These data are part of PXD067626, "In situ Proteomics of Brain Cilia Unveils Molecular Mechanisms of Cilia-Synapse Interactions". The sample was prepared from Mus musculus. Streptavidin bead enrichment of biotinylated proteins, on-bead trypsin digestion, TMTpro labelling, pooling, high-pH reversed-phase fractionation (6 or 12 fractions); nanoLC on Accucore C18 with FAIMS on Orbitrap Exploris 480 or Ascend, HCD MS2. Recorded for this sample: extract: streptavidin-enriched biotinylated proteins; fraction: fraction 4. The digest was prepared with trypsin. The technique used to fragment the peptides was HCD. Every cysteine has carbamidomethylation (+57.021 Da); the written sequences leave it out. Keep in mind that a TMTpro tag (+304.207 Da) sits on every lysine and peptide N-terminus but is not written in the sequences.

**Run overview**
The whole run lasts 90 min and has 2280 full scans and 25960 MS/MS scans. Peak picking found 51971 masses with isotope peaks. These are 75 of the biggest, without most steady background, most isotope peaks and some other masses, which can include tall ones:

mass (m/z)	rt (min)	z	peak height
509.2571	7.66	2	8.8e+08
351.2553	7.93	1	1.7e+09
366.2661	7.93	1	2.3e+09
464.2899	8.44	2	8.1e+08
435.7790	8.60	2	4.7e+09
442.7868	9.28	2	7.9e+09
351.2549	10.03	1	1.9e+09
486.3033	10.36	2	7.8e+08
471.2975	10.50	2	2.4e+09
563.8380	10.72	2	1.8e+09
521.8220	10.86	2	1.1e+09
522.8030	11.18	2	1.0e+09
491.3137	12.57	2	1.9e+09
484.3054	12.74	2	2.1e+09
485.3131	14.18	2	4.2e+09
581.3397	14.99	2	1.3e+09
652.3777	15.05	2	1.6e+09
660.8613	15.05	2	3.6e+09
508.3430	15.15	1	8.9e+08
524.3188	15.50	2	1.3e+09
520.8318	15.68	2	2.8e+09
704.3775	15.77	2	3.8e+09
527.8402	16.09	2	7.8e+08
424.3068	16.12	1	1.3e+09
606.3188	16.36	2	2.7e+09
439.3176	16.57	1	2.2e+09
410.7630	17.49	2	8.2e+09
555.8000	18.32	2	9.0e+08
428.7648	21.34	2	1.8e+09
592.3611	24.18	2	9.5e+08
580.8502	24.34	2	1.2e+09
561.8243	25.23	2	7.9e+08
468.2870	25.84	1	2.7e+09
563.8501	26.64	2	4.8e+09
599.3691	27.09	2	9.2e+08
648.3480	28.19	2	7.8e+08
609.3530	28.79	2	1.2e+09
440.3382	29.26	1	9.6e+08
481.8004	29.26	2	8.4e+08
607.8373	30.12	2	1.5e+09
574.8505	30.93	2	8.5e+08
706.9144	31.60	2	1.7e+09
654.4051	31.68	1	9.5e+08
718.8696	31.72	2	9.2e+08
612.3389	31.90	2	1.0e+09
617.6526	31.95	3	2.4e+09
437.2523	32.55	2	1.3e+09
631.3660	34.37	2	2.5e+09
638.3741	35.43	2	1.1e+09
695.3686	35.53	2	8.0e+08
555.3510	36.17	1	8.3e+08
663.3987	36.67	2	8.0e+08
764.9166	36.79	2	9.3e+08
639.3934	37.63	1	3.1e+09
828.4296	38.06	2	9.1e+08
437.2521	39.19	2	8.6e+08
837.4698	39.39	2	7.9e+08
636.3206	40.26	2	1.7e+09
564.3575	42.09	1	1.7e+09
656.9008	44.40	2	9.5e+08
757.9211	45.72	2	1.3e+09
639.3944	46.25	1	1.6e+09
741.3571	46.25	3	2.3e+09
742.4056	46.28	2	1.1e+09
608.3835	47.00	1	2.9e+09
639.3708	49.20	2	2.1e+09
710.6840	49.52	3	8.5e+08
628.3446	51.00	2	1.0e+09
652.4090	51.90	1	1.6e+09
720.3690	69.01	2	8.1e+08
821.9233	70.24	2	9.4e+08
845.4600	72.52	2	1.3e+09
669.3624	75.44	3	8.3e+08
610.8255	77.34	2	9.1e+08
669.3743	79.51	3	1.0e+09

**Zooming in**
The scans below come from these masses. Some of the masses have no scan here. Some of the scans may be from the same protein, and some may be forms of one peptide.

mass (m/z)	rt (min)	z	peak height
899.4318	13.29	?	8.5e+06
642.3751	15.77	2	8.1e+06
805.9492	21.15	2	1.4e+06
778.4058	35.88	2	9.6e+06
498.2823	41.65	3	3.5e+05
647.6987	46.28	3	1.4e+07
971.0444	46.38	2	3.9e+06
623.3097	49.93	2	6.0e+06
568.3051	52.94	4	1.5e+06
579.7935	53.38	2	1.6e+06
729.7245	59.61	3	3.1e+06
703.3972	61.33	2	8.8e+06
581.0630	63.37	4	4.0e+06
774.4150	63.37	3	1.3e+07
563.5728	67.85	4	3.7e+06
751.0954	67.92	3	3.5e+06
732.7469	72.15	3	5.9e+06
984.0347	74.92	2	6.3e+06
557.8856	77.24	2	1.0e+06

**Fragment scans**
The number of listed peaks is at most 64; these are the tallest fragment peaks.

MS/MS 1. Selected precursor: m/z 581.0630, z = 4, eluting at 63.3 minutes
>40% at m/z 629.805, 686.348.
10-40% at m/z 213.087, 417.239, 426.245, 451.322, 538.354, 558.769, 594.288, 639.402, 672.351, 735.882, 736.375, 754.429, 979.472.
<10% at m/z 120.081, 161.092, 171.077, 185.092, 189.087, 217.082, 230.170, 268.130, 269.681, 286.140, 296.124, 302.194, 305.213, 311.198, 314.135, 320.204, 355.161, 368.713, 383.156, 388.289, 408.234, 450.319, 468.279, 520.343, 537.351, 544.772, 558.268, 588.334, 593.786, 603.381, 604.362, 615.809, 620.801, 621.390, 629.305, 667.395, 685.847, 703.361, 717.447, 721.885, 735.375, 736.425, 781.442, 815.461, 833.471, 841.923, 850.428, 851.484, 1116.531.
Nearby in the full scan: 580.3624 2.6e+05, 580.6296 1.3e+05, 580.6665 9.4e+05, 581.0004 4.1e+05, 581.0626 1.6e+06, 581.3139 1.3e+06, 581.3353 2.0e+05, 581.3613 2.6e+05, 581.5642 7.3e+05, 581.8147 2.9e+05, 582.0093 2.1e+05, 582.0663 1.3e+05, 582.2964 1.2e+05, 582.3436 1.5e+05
Proposed sequence: PGEDFEHAALVPDTSK (99%)
Source protein: Microtubule-associated protein 2 (Map2, P20357)
Marked peaks: 120.081 [immonium F], 161.092 [internal-TS-CO], 171.077 [internal-TS-H2O], 185.092 [internal-PD-CO], 189.087 [internal-TS], 213.087 [internal-PD], 217.082 [internal-DT], 269.681 [y2++], 296.124 [internal-PDT-H2O], 305.213 [intact tag], 311.198 [y3-H2O++], 314.135 [internal-PDT], 320.204 [y3++], 368.713 [y4-H2O++], 417.239 [y5-H2O++], 426.245 [y5++], 451.322 [y1+], 520.343 [y2-H2O+], 538.354 [y2+], 558.769 [b7++], 588.334 [b3+], 594.288 [b8++], 620.801 [b9-H2O++], 621.390 [y3-H2O+], 629.805 [b9++], 639.402 [y3+], 686.348 [b10++], 703.361 [b4+], 735.882 [b11++], 736.425 [y4-H2O+], 754.429 [y4+], 833.471 [y5-H2O+], 841.923 [b13++], 850.428 [b5+], 851.484 [y5+], 979.472 [b6+], 1116.531 [b7+]

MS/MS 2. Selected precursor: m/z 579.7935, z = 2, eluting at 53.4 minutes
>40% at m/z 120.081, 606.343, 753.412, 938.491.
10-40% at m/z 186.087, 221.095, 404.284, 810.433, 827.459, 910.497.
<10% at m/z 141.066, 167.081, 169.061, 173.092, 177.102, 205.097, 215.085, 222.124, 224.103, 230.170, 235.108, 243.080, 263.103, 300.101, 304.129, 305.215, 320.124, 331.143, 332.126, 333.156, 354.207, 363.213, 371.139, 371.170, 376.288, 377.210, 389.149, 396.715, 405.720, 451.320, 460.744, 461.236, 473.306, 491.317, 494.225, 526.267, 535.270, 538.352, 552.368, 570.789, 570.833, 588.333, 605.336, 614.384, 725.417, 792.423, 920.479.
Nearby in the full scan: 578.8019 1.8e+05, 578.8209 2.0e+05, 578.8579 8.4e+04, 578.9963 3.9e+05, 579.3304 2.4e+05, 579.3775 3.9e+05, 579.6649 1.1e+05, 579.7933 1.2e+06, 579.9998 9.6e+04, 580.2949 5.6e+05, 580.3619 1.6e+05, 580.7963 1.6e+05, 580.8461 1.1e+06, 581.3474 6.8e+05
Proposed sequence: VSDFGQMA (99%)
Source protein: Microtubule-associated protein 2 (Map2, P20357)
Marked peaks: 120.081 [immonium F], 177.102 [internal-FG-CO], 186.087 [internal-GQ], 205.097 [internal-FG], 221.095 [y2+], 235.108 [internal-DF-CO], 263.103 [internal-DF], 305.215 [intact tag], 320.124 [internal-DFG], 331.143 [y3-H2O+], 332.126 [y3-NH3+], 333.156 [internal-FGQ], 376.288 [a1+], 389.149 [y4-NH3+], 404.284 [b1+], 473.306 [b2-H2O+], 491.317 [b2+], 570.789 [p-H2O++], 588.333 [b3-H2O+], 606.343 [b3+], 725.417 [a4+], 753.412 [b4+], 792.423 [b5-H2O+], 810.433 [b5+], 910.497 [a6+], 920.479 [b6-H2O+], 938.491 [b6+]

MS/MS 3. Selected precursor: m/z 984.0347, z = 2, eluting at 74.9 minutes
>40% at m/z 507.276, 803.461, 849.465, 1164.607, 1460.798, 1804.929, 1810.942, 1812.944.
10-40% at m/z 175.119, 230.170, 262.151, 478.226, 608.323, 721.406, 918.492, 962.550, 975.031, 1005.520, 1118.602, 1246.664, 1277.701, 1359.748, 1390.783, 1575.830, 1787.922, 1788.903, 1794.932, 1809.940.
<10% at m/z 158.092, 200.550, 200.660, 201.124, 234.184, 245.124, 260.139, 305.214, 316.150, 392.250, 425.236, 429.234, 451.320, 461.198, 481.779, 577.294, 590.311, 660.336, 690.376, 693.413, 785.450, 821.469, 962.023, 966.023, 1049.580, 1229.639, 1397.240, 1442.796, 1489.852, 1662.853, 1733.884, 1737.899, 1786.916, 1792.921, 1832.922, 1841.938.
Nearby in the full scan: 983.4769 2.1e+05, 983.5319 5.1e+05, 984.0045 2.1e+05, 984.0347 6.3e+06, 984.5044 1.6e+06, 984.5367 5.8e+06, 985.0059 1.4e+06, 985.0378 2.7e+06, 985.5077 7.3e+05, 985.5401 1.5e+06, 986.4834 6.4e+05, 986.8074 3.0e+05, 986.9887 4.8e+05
Proposed sequence: SDTLQISDLLVSESR (99%)
Source protein: Microtubule-associated protein 2 (Map2, P20357)
Marked peaks: 158.092 [y1-NH3+], 175.119 [y1+], 201.124 [internal-IS], 245.124 [y2-NH3+], 262.151 [y2+], 305.214 [intact tag], 316.150 [internal-ISD], 392.250 [b1+], 429.234 [internal-ISDL], 461.198 [y4-NH3+], 478.226 [y4+], 507.276 [b2+], 577.294 [y5+], 590.311 [b3-H2O+], 608.323 [b3+], 690.376 [y6+], 693.413 [a4+], 721.406 [b4+], 785.450 [y7-H2O+], 803.461 [y7+], 821.469 [a5+], 849.465 [b5+], 918.492 [y8+], 962.550 [b6+], 975.031 [p-H2O++], 1005.520 [y9+], 1049.580 [b7+], 1118.602 [y10+], 1164.607 [b8+], 1229.639 [y11-NH3+], 1246.664 [y11+], 1277.701 [b9+], 1359.748 [y12+], 1390.783 [b10+], 1442.796 [y13-H2O+], 1460.798 [y13+], 1489.852 [b11+], 1575.830 [y14+]

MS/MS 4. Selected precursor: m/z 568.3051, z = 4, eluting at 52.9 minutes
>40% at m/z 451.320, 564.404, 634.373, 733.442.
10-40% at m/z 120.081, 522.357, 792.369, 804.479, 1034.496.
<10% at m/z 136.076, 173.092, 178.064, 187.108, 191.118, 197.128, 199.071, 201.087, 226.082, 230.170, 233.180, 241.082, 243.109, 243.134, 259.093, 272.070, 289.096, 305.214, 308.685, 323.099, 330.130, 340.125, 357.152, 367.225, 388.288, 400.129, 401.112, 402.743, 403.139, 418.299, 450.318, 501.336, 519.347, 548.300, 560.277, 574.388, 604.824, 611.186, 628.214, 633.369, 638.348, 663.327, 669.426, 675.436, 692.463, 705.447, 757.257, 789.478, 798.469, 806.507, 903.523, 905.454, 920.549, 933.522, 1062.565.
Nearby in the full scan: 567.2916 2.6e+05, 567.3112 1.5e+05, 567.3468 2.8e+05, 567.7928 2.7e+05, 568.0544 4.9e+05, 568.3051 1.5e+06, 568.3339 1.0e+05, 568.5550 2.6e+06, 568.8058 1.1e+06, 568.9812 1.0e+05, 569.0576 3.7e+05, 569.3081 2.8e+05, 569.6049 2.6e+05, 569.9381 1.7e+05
Proposed sequence: LTDVAEECQNNQLK (99%)
Source protein: 1-phosphatidylinositol 4,5-bisphosphate phosphodiesterase beta-1 (Plcb1, Q9Z1B3)
Marked peaks: 173.092 [internal-AE-CO], 201.087 [internal-AE], 241.082 [internal-EE-H2O], 243.109 [internal-QN], 259.093 [internal-EE], 289.096 [internal-CQ], 305.214 [intact tag], 330.130 [internal-AEE], 357.152 [internal-QNN], 403.139 [internal-CQN], 418.299 [b1+], 451.320 [y1+], 501.336 [b2-H2O+], 519.347 [b2+], 564.404 [y2+], 604.824 [y7++], 634.373 [b3+], 675.436 [y3-NH3+], 692.463 [y3+], 705.447 [a4+], 733.442 [b4+], 789.478 [y4-NH3+], 804.479 [b5+], 806.507 [y4+], 903.523 [y5-NH3+], 920.549 [y5+], 933.522 [b6+], 1062.565 [b7+]

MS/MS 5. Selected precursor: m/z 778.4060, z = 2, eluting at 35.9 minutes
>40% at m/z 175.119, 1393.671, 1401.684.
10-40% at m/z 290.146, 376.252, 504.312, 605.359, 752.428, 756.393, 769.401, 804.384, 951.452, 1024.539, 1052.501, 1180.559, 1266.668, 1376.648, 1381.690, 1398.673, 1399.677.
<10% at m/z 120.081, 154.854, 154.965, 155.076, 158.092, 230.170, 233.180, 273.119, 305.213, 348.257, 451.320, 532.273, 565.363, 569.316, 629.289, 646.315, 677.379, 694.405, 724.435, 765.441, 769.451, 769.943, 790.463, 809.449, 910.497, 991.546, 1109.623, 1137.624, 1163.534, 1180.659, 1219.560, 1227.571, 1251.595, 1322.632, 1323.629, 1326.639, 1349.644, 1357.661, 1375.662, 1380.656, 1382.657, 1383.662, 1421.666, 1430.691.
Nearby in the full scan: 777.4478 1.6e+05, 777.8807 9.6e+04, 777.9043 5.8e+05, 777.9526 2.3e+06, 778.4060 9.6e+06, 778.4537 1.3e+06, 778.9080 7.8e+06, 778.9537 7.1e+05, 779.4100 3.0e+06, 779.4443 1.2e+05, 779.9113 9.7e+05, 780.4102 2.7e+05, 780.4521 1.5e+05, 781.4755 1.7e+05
Proposed sequence: AQTFGTNLEDR (99%)
Source protein: Microtubule-associated protein 2 (Map2, P20357)
Marked peaks: 120.081 [immonium F], 158.092 [y1-NH3+], 175.119 [y1+], 273.119 [y2-NH3+], 290.146 [y2+], 305.213 [intact tag], 348.257 [a1+], 376.252 [b1+], 504.312 [b2+], 532.273 [y4+], 605.359 [b3+], 629.289 [y5-NH3+], 646.315 [y5+], 724.435 [a4+], 752.428 [b4+], 769.401 [p-H2O++], 804.384 [y7+], 809.449 [b5+], 910.497 [b6+], 951.452 [y8+], 1024.539 [b7+], 1052.501 [y9+], 1109.623 [a8+], 1137.624 [b8+], 1163.534 [y10-NH3+], 1180.559 [y10+], 1266.668 [b9+], 1381.690 [b10+]

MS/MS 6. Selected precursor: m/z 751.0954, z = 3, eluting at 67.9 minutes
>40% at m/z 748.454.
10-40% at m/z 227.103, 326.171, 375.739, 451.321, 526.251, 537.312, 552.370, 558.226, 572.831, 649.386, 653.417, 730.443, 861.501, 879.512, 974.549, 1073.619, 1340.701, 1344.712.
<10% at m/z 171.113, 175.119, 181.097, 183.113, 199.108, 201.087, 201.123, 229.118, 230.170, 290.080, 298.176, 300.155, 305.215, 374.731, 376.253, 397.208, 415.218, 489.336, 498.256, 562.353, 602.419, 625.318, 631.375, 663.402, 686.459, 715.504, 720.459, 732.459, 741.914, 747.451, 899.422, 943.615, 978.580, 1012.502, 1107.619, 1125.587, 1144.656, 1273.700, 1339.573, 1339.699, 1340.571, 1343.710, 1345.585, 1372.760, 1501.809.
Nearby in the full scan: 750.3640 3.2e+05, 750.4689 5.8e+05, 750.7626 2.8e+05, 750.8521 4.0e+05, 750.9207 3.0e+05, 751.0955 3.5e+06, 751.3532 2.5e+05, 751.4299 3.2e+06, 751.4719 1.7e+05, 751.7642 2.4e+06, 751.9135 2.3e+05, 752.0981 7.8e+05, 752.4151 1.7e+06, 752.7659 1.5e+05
Proposed sequence: GLSSVPEVAEVEPTTK (99%)
Source protein: Microtubule-associated protein 2 (Map2, P20357)
Marked peaks: 171.113 [internal-VA], 181.097 [internal-PT-H2O], 183.113 [internal-LS-H2O], 199.108 [internal-PT], 201.087 [internal-AE], 201.123 [internal-LS], 227.103 [internal-PE], 229.118 [internal-EV], 300.155 [internal-EVA], 305.215 [intact tag], 326.171 [internal-VPE], 375.739 [y4++], 397.208 [internal-PEVA], 451.321 [y1+], 526.251 [internal-PEVAE], 552.370 [y2+], 562.353 [b3+], 625.318 [internal-PEVAEV], 631.375 [b4-H2O+], 649.386 [b4+], 653.417 [y3+], 720.459 [a5+], 730.443 [b5-H2O+], 732.459 [y4-H2O+], 748.454 [b5+], 861.501 [y5-H2O+], 879.512 [y5+], 974.549 [b7+], 978.580 [y6+], 1073.619 [b8+], 1107.619 [y7+], 1144.656 [b9+], 1273.700 [b10+], 1372.760 [b11+], 1501.809 [b12+]

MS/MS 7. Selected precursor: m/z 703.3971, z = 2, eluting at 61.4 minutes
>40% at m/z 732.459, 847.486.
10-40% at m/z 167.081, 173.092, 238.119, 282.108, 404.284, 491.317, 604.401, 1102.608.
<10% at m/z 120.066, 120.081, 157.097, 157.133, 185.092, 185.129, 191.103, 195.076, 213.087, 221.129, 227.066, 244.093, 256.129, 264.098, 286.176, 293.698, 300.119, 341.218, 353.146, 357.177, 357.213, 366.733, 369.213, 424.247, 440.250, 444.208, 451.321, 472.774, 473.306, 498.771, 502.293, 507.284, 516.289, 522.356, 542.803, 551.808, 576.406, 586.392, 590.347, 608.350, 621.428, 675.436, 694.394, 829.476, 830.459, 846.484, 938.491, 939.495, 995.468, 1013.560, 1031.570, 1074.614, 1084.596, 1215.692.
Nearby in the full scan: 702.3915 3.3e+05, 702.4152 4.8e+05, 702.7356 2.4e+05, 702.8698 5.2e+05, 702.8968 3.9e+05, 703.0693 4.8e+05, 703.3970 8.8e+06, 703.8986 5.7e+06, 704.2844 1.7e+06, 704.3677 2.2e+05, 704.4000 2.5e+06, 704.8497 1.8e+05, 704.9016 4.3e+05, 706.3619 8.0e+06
Proposed sequence: VSLQDPSALAT (99%)
Source protein: Microtubule-associated protein 2 (Map2, P20357)
Marked peaks: 120.066 [y1+], 157.097 [internal-PS-CO], 157.133 [internal-AL-CO], 167.081 [internal-PS-H2O], 173.092 [y2-H2O+], 185.092 [internal-PS], 185.129 [internal-AL], 191.103 [y2+], 213.087 [internal-DP], 238.119 [internal-PSA-H2O], 244.093 [internal-QD], 256.129 [internal-PSA], 282.108 [internal-DPS-H2O], 286.176 [y3-H2O+], 300.119 [internal-DPS], 357.177 [internal-LQD], 357.213 [y4-H2O+], 369.213 [internal-PSAL], 404.284 [b1+], 440.250 [internal-PSALA], 444.208 [internal-SLQD], 473.306 [b2-H2O+], 491.317 [b2+], 576.406 [a3+], 586.392 [b3-H2O+], 604.401 [b3+], 694.394 [p-H2O++], 732.459 [b4+], 829.476 [b5-H2O+], 830.459 [b5-NH3+], 847.486 [b5+], 1013.560 [b7-H2O+], 1031.570 [b7+], 1074.614 [a8+], 1084.596 [b8-H2O+], 1102.608 [b8+], 1215.692 [b9+]

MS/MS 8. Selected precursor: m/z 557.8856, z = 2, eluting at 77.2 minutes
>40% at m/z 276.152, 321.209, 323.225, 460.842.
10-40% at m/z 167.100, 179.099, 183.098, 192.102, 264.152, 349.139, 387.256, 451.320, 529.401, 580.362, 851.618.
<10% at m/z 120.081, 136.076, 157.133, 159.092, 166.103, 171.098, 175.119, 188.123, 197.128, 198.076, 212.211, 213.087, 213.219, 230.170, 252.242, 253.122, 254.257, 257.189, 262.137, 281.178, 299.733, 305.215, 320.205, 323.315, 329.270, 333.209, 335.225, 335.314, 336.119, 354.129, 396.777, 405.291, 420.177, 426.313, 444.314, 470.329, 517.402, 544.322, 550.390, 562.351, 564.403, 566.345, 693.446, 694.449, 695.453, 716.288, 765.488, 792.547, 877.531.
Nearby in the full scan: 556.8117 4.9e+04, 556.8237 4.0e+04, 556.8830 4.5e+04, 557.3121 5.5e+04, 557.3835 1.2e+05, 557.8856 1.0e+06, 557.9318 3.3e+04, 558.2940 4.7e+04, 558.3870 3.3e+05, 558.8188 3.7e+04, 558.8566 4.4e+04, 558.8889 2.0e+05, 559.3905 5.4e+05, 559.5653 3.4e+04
Proposed sequence: unassigned

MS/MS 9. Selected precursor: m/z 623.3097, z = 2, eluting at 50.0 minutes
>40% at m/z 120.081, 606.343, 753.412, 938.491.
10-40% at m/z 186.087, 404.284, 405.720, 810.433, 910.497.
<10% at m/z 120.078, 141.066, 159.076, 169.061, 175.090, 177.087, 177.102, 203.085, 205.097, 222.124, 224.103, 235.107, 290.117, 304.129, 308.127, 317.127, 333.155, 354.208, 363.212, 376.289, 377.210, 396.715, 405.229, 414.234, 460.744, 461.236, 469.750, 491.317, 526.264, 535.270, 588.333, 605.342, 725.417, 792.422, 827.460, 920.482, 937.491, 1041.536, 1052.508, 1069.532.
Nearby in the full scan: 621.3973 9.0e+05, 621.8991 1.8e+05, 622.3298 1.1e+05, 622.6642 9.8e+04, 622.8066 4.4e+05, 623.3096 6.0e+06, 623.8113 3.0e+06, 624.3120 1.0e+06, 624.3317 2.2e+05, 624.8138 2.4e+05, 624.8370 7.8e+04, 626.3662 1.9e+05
Compared with scan 2, the neutral mass is about 87.03 Da heavier. Recurring here: scan 2's b1+, b2+, b3+, b4+, b5+ and b6+. Shifted by that mass: that scan's y2+ to 308.127 (y3+ here).
Proposed sequence: VSDFGQMAS (99%)
Source protein: Microtubule-associated protein 2 (Map2, P20357)
Marked peaks: 120.081 [immonium F], 159.076 [y2-H2O+], 175.090 [internal-MA-CO], 177.087 [y2+], 177.102 [internal-FG-CO], 186.087 [internal-GQ], 203.085 [internal-MA], 205.097 [internal-FG], 290.117 [y3-H2O+], 308.127 [y3+], 317.127 [internal-GQM], 333.155 [internal-FGQ], 376.289 [a1+], 404.284 [b1+], 491.317 [b2+], 588.333 [b3-H2O+], 606.343 [b3+], 725.417 [a4+], 753.412 [b4+], 792.422 [b5-H2O+], 810.433 [b5+], 910.497 [a6+], 920.482 [b6-H2O+], 938.491 [b6+], 1041.536 [a7+], 1052.508 [b7-NH3+], 1069.532 [b7+]

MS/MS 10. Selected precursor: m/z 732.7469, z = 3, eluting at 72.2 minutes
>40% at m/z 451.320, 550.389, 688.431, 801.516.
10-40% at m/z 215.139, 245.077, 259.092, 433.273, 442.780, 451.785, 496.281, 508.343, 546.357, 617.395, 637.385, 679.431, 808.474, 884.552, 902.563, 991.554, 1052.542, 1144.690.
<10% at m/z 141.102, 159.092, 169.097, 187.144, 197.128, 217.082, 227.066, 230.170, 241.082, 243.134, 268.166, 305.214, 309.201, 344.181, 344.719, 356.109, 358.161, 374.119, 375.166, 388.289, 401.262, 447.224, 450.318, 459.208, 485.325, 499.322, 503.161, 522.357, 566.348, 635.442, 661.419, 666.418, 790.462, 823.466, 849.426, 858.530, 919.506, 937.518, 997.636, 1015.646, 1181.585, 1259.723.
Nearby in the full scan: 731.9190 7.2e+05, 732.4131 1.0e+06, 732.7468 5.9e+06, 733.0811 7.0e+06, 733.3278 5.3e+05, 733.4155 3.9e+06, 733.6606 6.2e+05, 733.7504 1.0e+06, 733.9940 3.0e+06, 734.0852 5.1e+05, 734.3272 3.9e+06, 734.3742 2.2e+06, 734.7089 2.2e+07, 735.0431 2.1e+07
Proposed sequence: QLAALTLEDEEEVK (99%)
Source protein: 1-phosphatidylinositol 4,5-bisphosphate phosphodiesterase beta-1 (Plcb1, Q9Z1B3)
Marked peaks: 187.144 [internal-LT-CO], 197.128 [internal-LT-H2O], 215.139 [internal-LT], 217.082 [internal-ED-CO], 227.066 [internal-ED-H2O], 241.082 [internal-EE-H2O], 243.134 [internal-LE], 245.077 [internal-ED], 259.092 [internal-EE], 305.214 [intact tag], 344.181 [internal-TLE], 356.109 [internal-EDE-H2O], 358.161 [internal-LED], 374.119 [internal-EDE], 433.273 [b1+], 451.320 [y1+], 459.208 [internal-TLED], 503.161 [internal-EDEE], 546.357 [b2+], 550.389 [y2+], 617.395 [b3+], 661.419 [y3-H2O+], 679.431 [y3+], 688.431 [b4+], 790.462 [y4-H2O+], 801.516 [b5+], 808.474 [y4+], 884.552 [b6-H2O+], 902.563 [b6+], 919.506 [y5-H2O+], 937.518 [y5+], 997.636 [b7-H2O+], 1015.646 [b7+], 1052.542 [y6+], 1144.690 [b8+], 1181.585 [y7+], 1259.723 [b9+]

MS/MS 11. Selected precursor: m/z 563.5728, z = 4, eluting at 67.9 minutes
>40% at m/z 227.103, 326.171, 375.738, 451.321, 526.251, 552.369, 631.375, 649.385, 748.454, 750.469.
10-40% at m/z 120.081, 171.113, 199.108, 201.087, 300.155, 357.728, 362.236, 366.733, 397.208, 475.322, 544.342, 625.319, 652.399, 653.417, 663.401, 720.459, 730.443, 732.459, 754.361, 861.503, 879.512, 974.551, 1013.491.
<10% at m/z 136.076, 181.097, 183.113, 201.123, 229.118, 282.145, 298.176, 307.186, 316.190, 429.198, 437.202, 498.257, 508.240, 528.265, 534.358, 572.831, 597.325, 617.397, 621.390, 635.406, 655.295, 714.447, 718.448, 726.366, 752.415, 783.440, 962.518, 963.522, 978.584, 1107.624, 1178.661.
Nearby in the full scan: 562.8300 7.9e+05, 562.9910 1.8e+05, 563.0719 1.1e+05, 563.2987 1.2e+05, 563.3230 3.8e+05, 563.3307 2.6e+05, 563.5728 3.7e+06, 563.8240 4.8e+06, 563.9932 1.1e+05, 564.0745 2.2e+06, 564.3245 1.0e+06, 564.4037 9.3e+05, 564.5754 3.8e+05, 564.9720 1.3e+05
The same neutral mass as scan 6, at another charge and at about the same time. Recurring here: that scan's b7+, y1+, y2+, y3+, y4++, y5+, y6+ and y7+.
Proposed sequence: GLSSVPEVAEVEPTTK (99%)
Source protein: Microtubule-associated protein 2 (Map2, P20357)
Marked peaks: 171.113 [internal-VA], 181.097 [internal-PT-H2O], 183.113 [internal-LS-H2O], 199.108 [internal-PT], 201.087 [internal-AE], 201.123 [internal-LS], 227.103 [internal-PE], 229.118 [internal-EV], 282.145 [internal-EVA-H2O], 300.155 [internal-EVA], 326.171 [internal-VPE], 362.236 [b1+], 366.733 [y4-H2O++], 375.738 [y4++], 397.208 [internal-PEVA], 429.198 [internal-EVAE], 451.321 [y1+], 475.322 [b2+], 526.251 [internal-PEVAE], 534.358 [a3+], 544.342 [b3-H2O+], 552.369 [y2+], 621.390 [a4+], 625.319 [internal-PEVAEV], 631.375 [b4-H2O+], 635.406 [y3-H2O+], 649.385 [b4+], 653.417 [y3+], 720.459 [a5+], 730.443 [b5-H2O+], 732.459 [y4-H2O+], 748.454 [b5+], 750.469 [y4+], 752.415 [y11++], 861.503 [y5-H2O+], 879.512 [y5+], 974.551 [b7+], 978.584 [y6+], 1107.624 [y7+], 1178.661 [y8+]

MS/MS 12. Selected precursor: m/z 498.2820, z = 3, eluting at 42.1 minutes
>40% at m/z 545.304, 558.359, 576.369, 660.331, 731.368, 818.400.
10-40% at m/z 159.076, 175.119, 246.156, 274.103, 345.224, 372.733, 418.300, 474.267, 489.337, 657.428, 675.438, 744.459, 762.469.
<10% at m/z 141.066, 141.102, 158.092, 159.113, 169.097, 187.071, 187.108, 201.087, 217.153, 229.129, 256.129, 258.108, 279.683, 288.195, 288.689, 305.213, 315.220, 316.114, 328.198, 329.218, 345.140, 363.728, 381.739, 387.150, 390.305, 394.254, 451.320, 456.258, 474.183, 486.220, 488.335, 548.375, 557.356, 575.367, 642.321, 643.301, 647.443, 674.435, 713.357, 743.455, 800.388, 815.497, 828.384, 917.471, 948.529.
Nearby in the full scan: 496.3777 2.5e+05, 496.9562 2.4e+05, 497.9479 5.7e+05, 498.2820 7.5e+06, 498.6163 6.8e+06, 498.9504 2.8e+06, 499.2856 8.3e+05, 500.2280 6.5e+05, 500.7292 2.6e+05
Proposed sequence: LASVSADAEVAR (99%)
Source protein: Microtubule-associated protein 2 (Map2, P20357)
Marked peaks: 141.066 [internal-AS-H2O], 158.092 [y1-NH3+], 159.076 [internal-AS], 159.113 [internal-SV-CO], 169.097 [internal-SV-H2O], 175.119 [y1+], 187.071 [internal-AD], 187.108 [internal-SV], 201.087 [internal-AE], 229.129 [y2-NH3+], 246.156 [y2+], 258.108 [internal-ADA], 274.103 [internal-SAD], 305.213 [intact tag], 316.114 [internal-DAE], 328.198 [y3-NH3+], 345.140 [internal-SADA], 345.224 [y3+], 387.150 [internal-ADAE], 390.305 [a1+], 418.300 [b1+], 456.258 [y4-H2O+], 474.267 [y4+], 489.337 [b2+], 545.304 [y5+], 548.375 [a3+], 558.359 [b3-H2O+], 576.369 [b3+], 642.321 [y6-H2O+], 643.301 [y6-NH3+], 647.443 [a4+], 657.428 [b4-H2O+], 660.331 [y6+], 675.438 [b4+], 713.357 [y7-H2O+], 731.368 [y7+], 744.459 [b5-H2O+], 762.469 [b5+], 800.388 [y8-H2O+], 815.497 [b6-H2O+], 818.400 [y8+], 917.471 [y9+], 948.529 [b7+]

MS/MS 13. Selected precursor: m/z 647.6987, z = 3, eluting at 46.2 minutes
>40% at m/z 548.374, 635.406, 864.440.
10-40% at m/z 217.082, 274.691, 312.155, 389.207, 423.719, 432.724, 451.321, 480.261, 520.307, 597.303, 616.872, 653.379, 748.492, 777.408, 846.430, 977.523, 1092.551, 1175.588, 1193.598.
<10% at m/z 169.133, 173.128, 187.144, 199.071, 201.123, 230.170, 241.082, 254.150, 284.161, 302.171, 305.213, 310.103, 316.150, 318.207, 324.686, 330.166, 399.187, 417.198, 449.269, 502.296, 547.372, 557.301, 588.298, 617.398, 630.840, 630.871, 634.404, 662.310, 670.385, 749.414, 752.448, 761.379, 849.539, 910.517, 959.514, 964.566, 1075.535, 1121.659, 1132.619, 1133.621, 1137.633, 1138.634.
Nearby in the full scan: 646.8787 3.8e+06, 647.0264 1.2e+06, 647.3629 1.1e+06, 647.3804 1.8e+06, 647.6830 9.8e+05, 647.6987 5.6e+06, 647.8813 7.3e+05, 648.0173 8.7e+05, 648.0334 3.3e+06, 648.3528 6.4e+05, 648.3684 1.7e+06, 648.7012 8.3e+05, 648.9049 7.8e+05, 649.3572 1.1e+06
Proposed sequence: GSAQESLDTISPK (99%)
Source protein: Microtubule-associated protein 2 (Map2, P20357)
Marked peaks: 173.128 [internal-SL-CO], 199.071 [internal-ES-H2O], 201.123 [internal-SL], 217.082 [internal-ES], 274.691 [y2++], 284.161 [internal-TIS-H2O], 302.171 [internal-TIS], 305.213 [intact tag], 312.155 [internal-ESL-H2O], 316.150 [internal-SLD], 318.207 [y3++], 330.166 [internal-ESL], 417.198 [internal-SLDT], 449.269 [b2+], 451.321 [y1+], 502.296 [b3-H2O+], 520.307 [b3+], 548.374 [y2+], 617.398 [y3-H2O+], 635.406 [y3+], 748.492 [y4+], 749.414 [a5+], 777.408 [b5+], 846.430 [b6-H2O+], 849.539 [y5+], 864.440 [b6+], 959.514 [b7-H2O+], 964.566 [y6+], 977.523 [b7+], 1075.535 [b8-NH3+], 1092.551 [b8+], 1175.588 [b9-H2O+], 1193.598 [b9+]

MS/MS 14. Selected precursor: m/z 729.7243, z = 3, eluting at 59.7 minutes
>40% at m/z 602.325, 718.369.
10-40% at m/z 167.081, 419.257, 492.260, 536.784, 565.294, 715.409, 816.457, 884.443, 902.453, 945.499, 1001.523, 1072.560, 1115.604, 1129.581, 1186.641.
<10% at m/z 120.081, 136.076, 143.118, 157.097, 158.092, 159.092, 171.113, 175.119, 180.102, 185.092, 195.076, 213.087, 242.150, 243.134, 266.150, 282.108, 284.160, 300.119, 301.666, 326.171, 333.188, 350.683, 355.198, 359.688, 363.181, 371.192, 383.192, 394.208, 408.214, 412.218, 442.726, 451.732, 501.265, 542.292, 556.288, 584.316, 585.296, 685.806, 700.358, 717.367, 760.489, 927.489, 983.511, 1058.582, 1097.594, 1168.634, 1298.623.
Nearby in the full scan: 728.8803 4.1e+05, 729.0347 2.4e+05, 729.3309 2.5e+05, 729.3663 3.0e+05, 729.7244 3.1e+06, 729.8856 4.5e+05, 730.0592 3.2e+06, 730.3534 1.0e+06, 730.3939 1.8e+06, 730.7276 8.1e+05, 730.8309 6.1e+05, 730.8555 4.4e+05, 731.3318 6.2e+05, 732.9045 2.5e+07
Proposed sequence: NPSDPSVAGLETIPTATGR (99%)
Source protein: Delta(14)-sterol reductase TM7SF2 (Tm7sf2, Q71KT5)
Marked peaks: 143.118 [internal-VA-CO], 157.097 [internal-PS-CO], 158.092 [y1-NH3+], 167.081 [internal-PS-H2O], 171.113 [internal-VA], 175.119 [y1+], 185.092 [internal-PS], 213.087 [internal-DP], 242.150 [internal-AGL], 243.134 [internal-LE], 266.150 [internal-PSV-H2O], 282.108 [internal-PSD-H2O], 284.160 [internal-PSV], 300.119 [internal-PSD], 301.666 [y6++], 333.188 [y3+], 355.198 [internal-PSVA], 371.192 [internal-AGLE], 412.218 [internal-PSVAG], 419.257 [b1+], 584.316 [y6-H2O+], 585.296 [y6-NH3+], 602.325 [y6+], 700.358 [b4-H2O+], 715.409 [y7+], 718.369 [b4+], 816.457 [y8+], 884.443 [b6-H2O+], 902.453 [b6+], 927.489 [y9-H2O+], 945.499 [y9+], 983.511 [b7-H2O+], 1001.523 [b7+], 1058.582 [y10+], 1072.560 [b8+], 1097.594 [y11-H2O+], 1115.604 [y11+], 1129.581 [b9+], 1168.634 [y12-H2O+], 1186.641 [y12+]

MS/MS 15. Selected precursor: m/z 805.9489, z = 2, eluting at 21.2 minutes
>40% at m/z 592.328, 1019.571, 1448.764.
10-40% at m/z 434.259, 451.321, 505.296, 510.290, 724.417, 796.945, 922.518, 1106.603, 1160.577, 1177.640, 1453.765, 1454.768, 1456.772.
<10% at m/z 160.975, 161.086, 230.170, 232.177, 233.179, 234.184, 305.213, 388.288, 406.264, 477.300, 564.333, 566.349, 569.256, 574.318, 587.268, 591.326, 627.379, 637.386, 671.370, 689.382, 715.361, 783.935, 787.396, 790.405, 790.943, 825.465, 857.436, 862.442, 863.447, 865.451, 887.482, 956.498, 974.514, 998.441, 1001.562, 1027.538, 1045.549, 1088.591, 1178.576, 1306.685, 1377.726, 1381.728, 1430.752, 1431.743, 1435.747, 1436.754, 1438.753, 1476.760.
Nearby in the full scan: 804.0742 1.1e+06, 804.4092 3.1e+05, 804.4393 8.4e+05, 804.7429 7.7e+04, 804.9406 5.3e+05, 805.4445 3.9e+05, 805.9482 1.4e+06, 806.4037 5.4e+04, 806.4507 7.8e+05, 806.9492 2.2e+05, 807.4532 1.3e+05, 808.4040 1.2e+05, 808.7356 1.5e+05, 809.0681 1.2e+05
Proposed sequence: EASPPTSADK (99%)
Source protein: Microtubule-associated protein 2 (Map2, P20357)
Marked peaks: 305.213 [intact tag], 406.264 [a1+], 434.259 [b1+], 451.321 [y1+], 477.300 [a2+], 505.296 [b2+], 510.290 [y7++], 564.333 [a3+], 566.349 [y2+], 569.256 [internal-PPTSAD], 574.318 [b3-H2O+], 592.328 [b3+], 637.386 [y3+], 671.370 [b4-H2O+], 689.382 [b4+], 724.417 [y4+], 796.945 [p-H2O++], 825.465 [y5+], 887.482 [b6+], 922.518 [y6+], 956.498 [b7-H2O+], 974.514 [b7+], 1001.562 [y7-H2O+], 1019.571 [y7+], 1027.538 [b8-H2O+], 1045.549 [b8+], 1088.591 [y8-H2O+], 1106.603 [y8+], 1160.577 [b9+], 1177.640 [y9+]

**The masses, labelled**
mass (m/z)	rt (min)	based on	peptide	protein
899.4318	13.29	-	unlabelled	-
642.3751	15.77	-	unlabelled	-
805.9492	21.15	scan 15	EASPPTSADK	Map2
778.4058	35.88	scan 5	AQTFGTNLEDR	Map2
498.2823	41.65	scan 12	LASVSADAEVAR	Map2
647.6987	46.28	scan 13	GSAQESLDTISPK	Map2
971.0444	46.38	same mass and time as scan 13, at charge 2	GSAQESLDTISPK	Map2
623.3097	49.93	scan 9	VSDFGQMAS	Map2
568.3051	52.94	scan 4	LTDVAEECQNNQLK	Plcb1
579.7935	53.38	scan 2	VSDFGQMA	Map2
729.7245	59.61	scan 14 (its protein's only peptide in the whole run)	NPSDPSVAGLETIPTATGR	Tm7sf2 (rests on one peptide)
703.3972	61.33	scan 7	VSLQDPSALAT	Map2
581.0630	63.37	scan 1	PGEDFEHAALVPDTSK	Map2
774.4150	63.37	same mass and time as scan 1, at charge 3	PGEDFEHAALVPDTSK	Map2
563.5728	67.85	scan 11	GLSSVPEVAEVEPTTK	Map2
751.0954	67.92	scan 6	GLSSVPEVAEVEPTTK	Map2
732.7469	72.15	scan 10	QLAALTLEDEEEVK	Plcb1
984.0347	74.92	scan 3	SDTLQISDLLVSESR	Map2
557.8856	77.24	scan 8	unlabelled	-

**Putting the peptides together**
- Scans 1, 2, 3, 5, 6, 7, 9, 11, 12, 13 and 15: 10 peptides of Microtubule-associated protein 2 (Map2, P20357). These scans cover residues 188-203, 225-235, 350-360, 598-610, 821-832, 936-945, 1020-1035, 1056-1064 and 1258-1272 of its 1828 residues.
- Scans 4 and 10: 2 peptides of 1-phosphatidylinositol 4,5-bisphosphate phosphodiesterase beta-1 (Plcb1, Q9Z1B3). These scans cover residues 826-839 and 1042-1055 of its 1216 residues.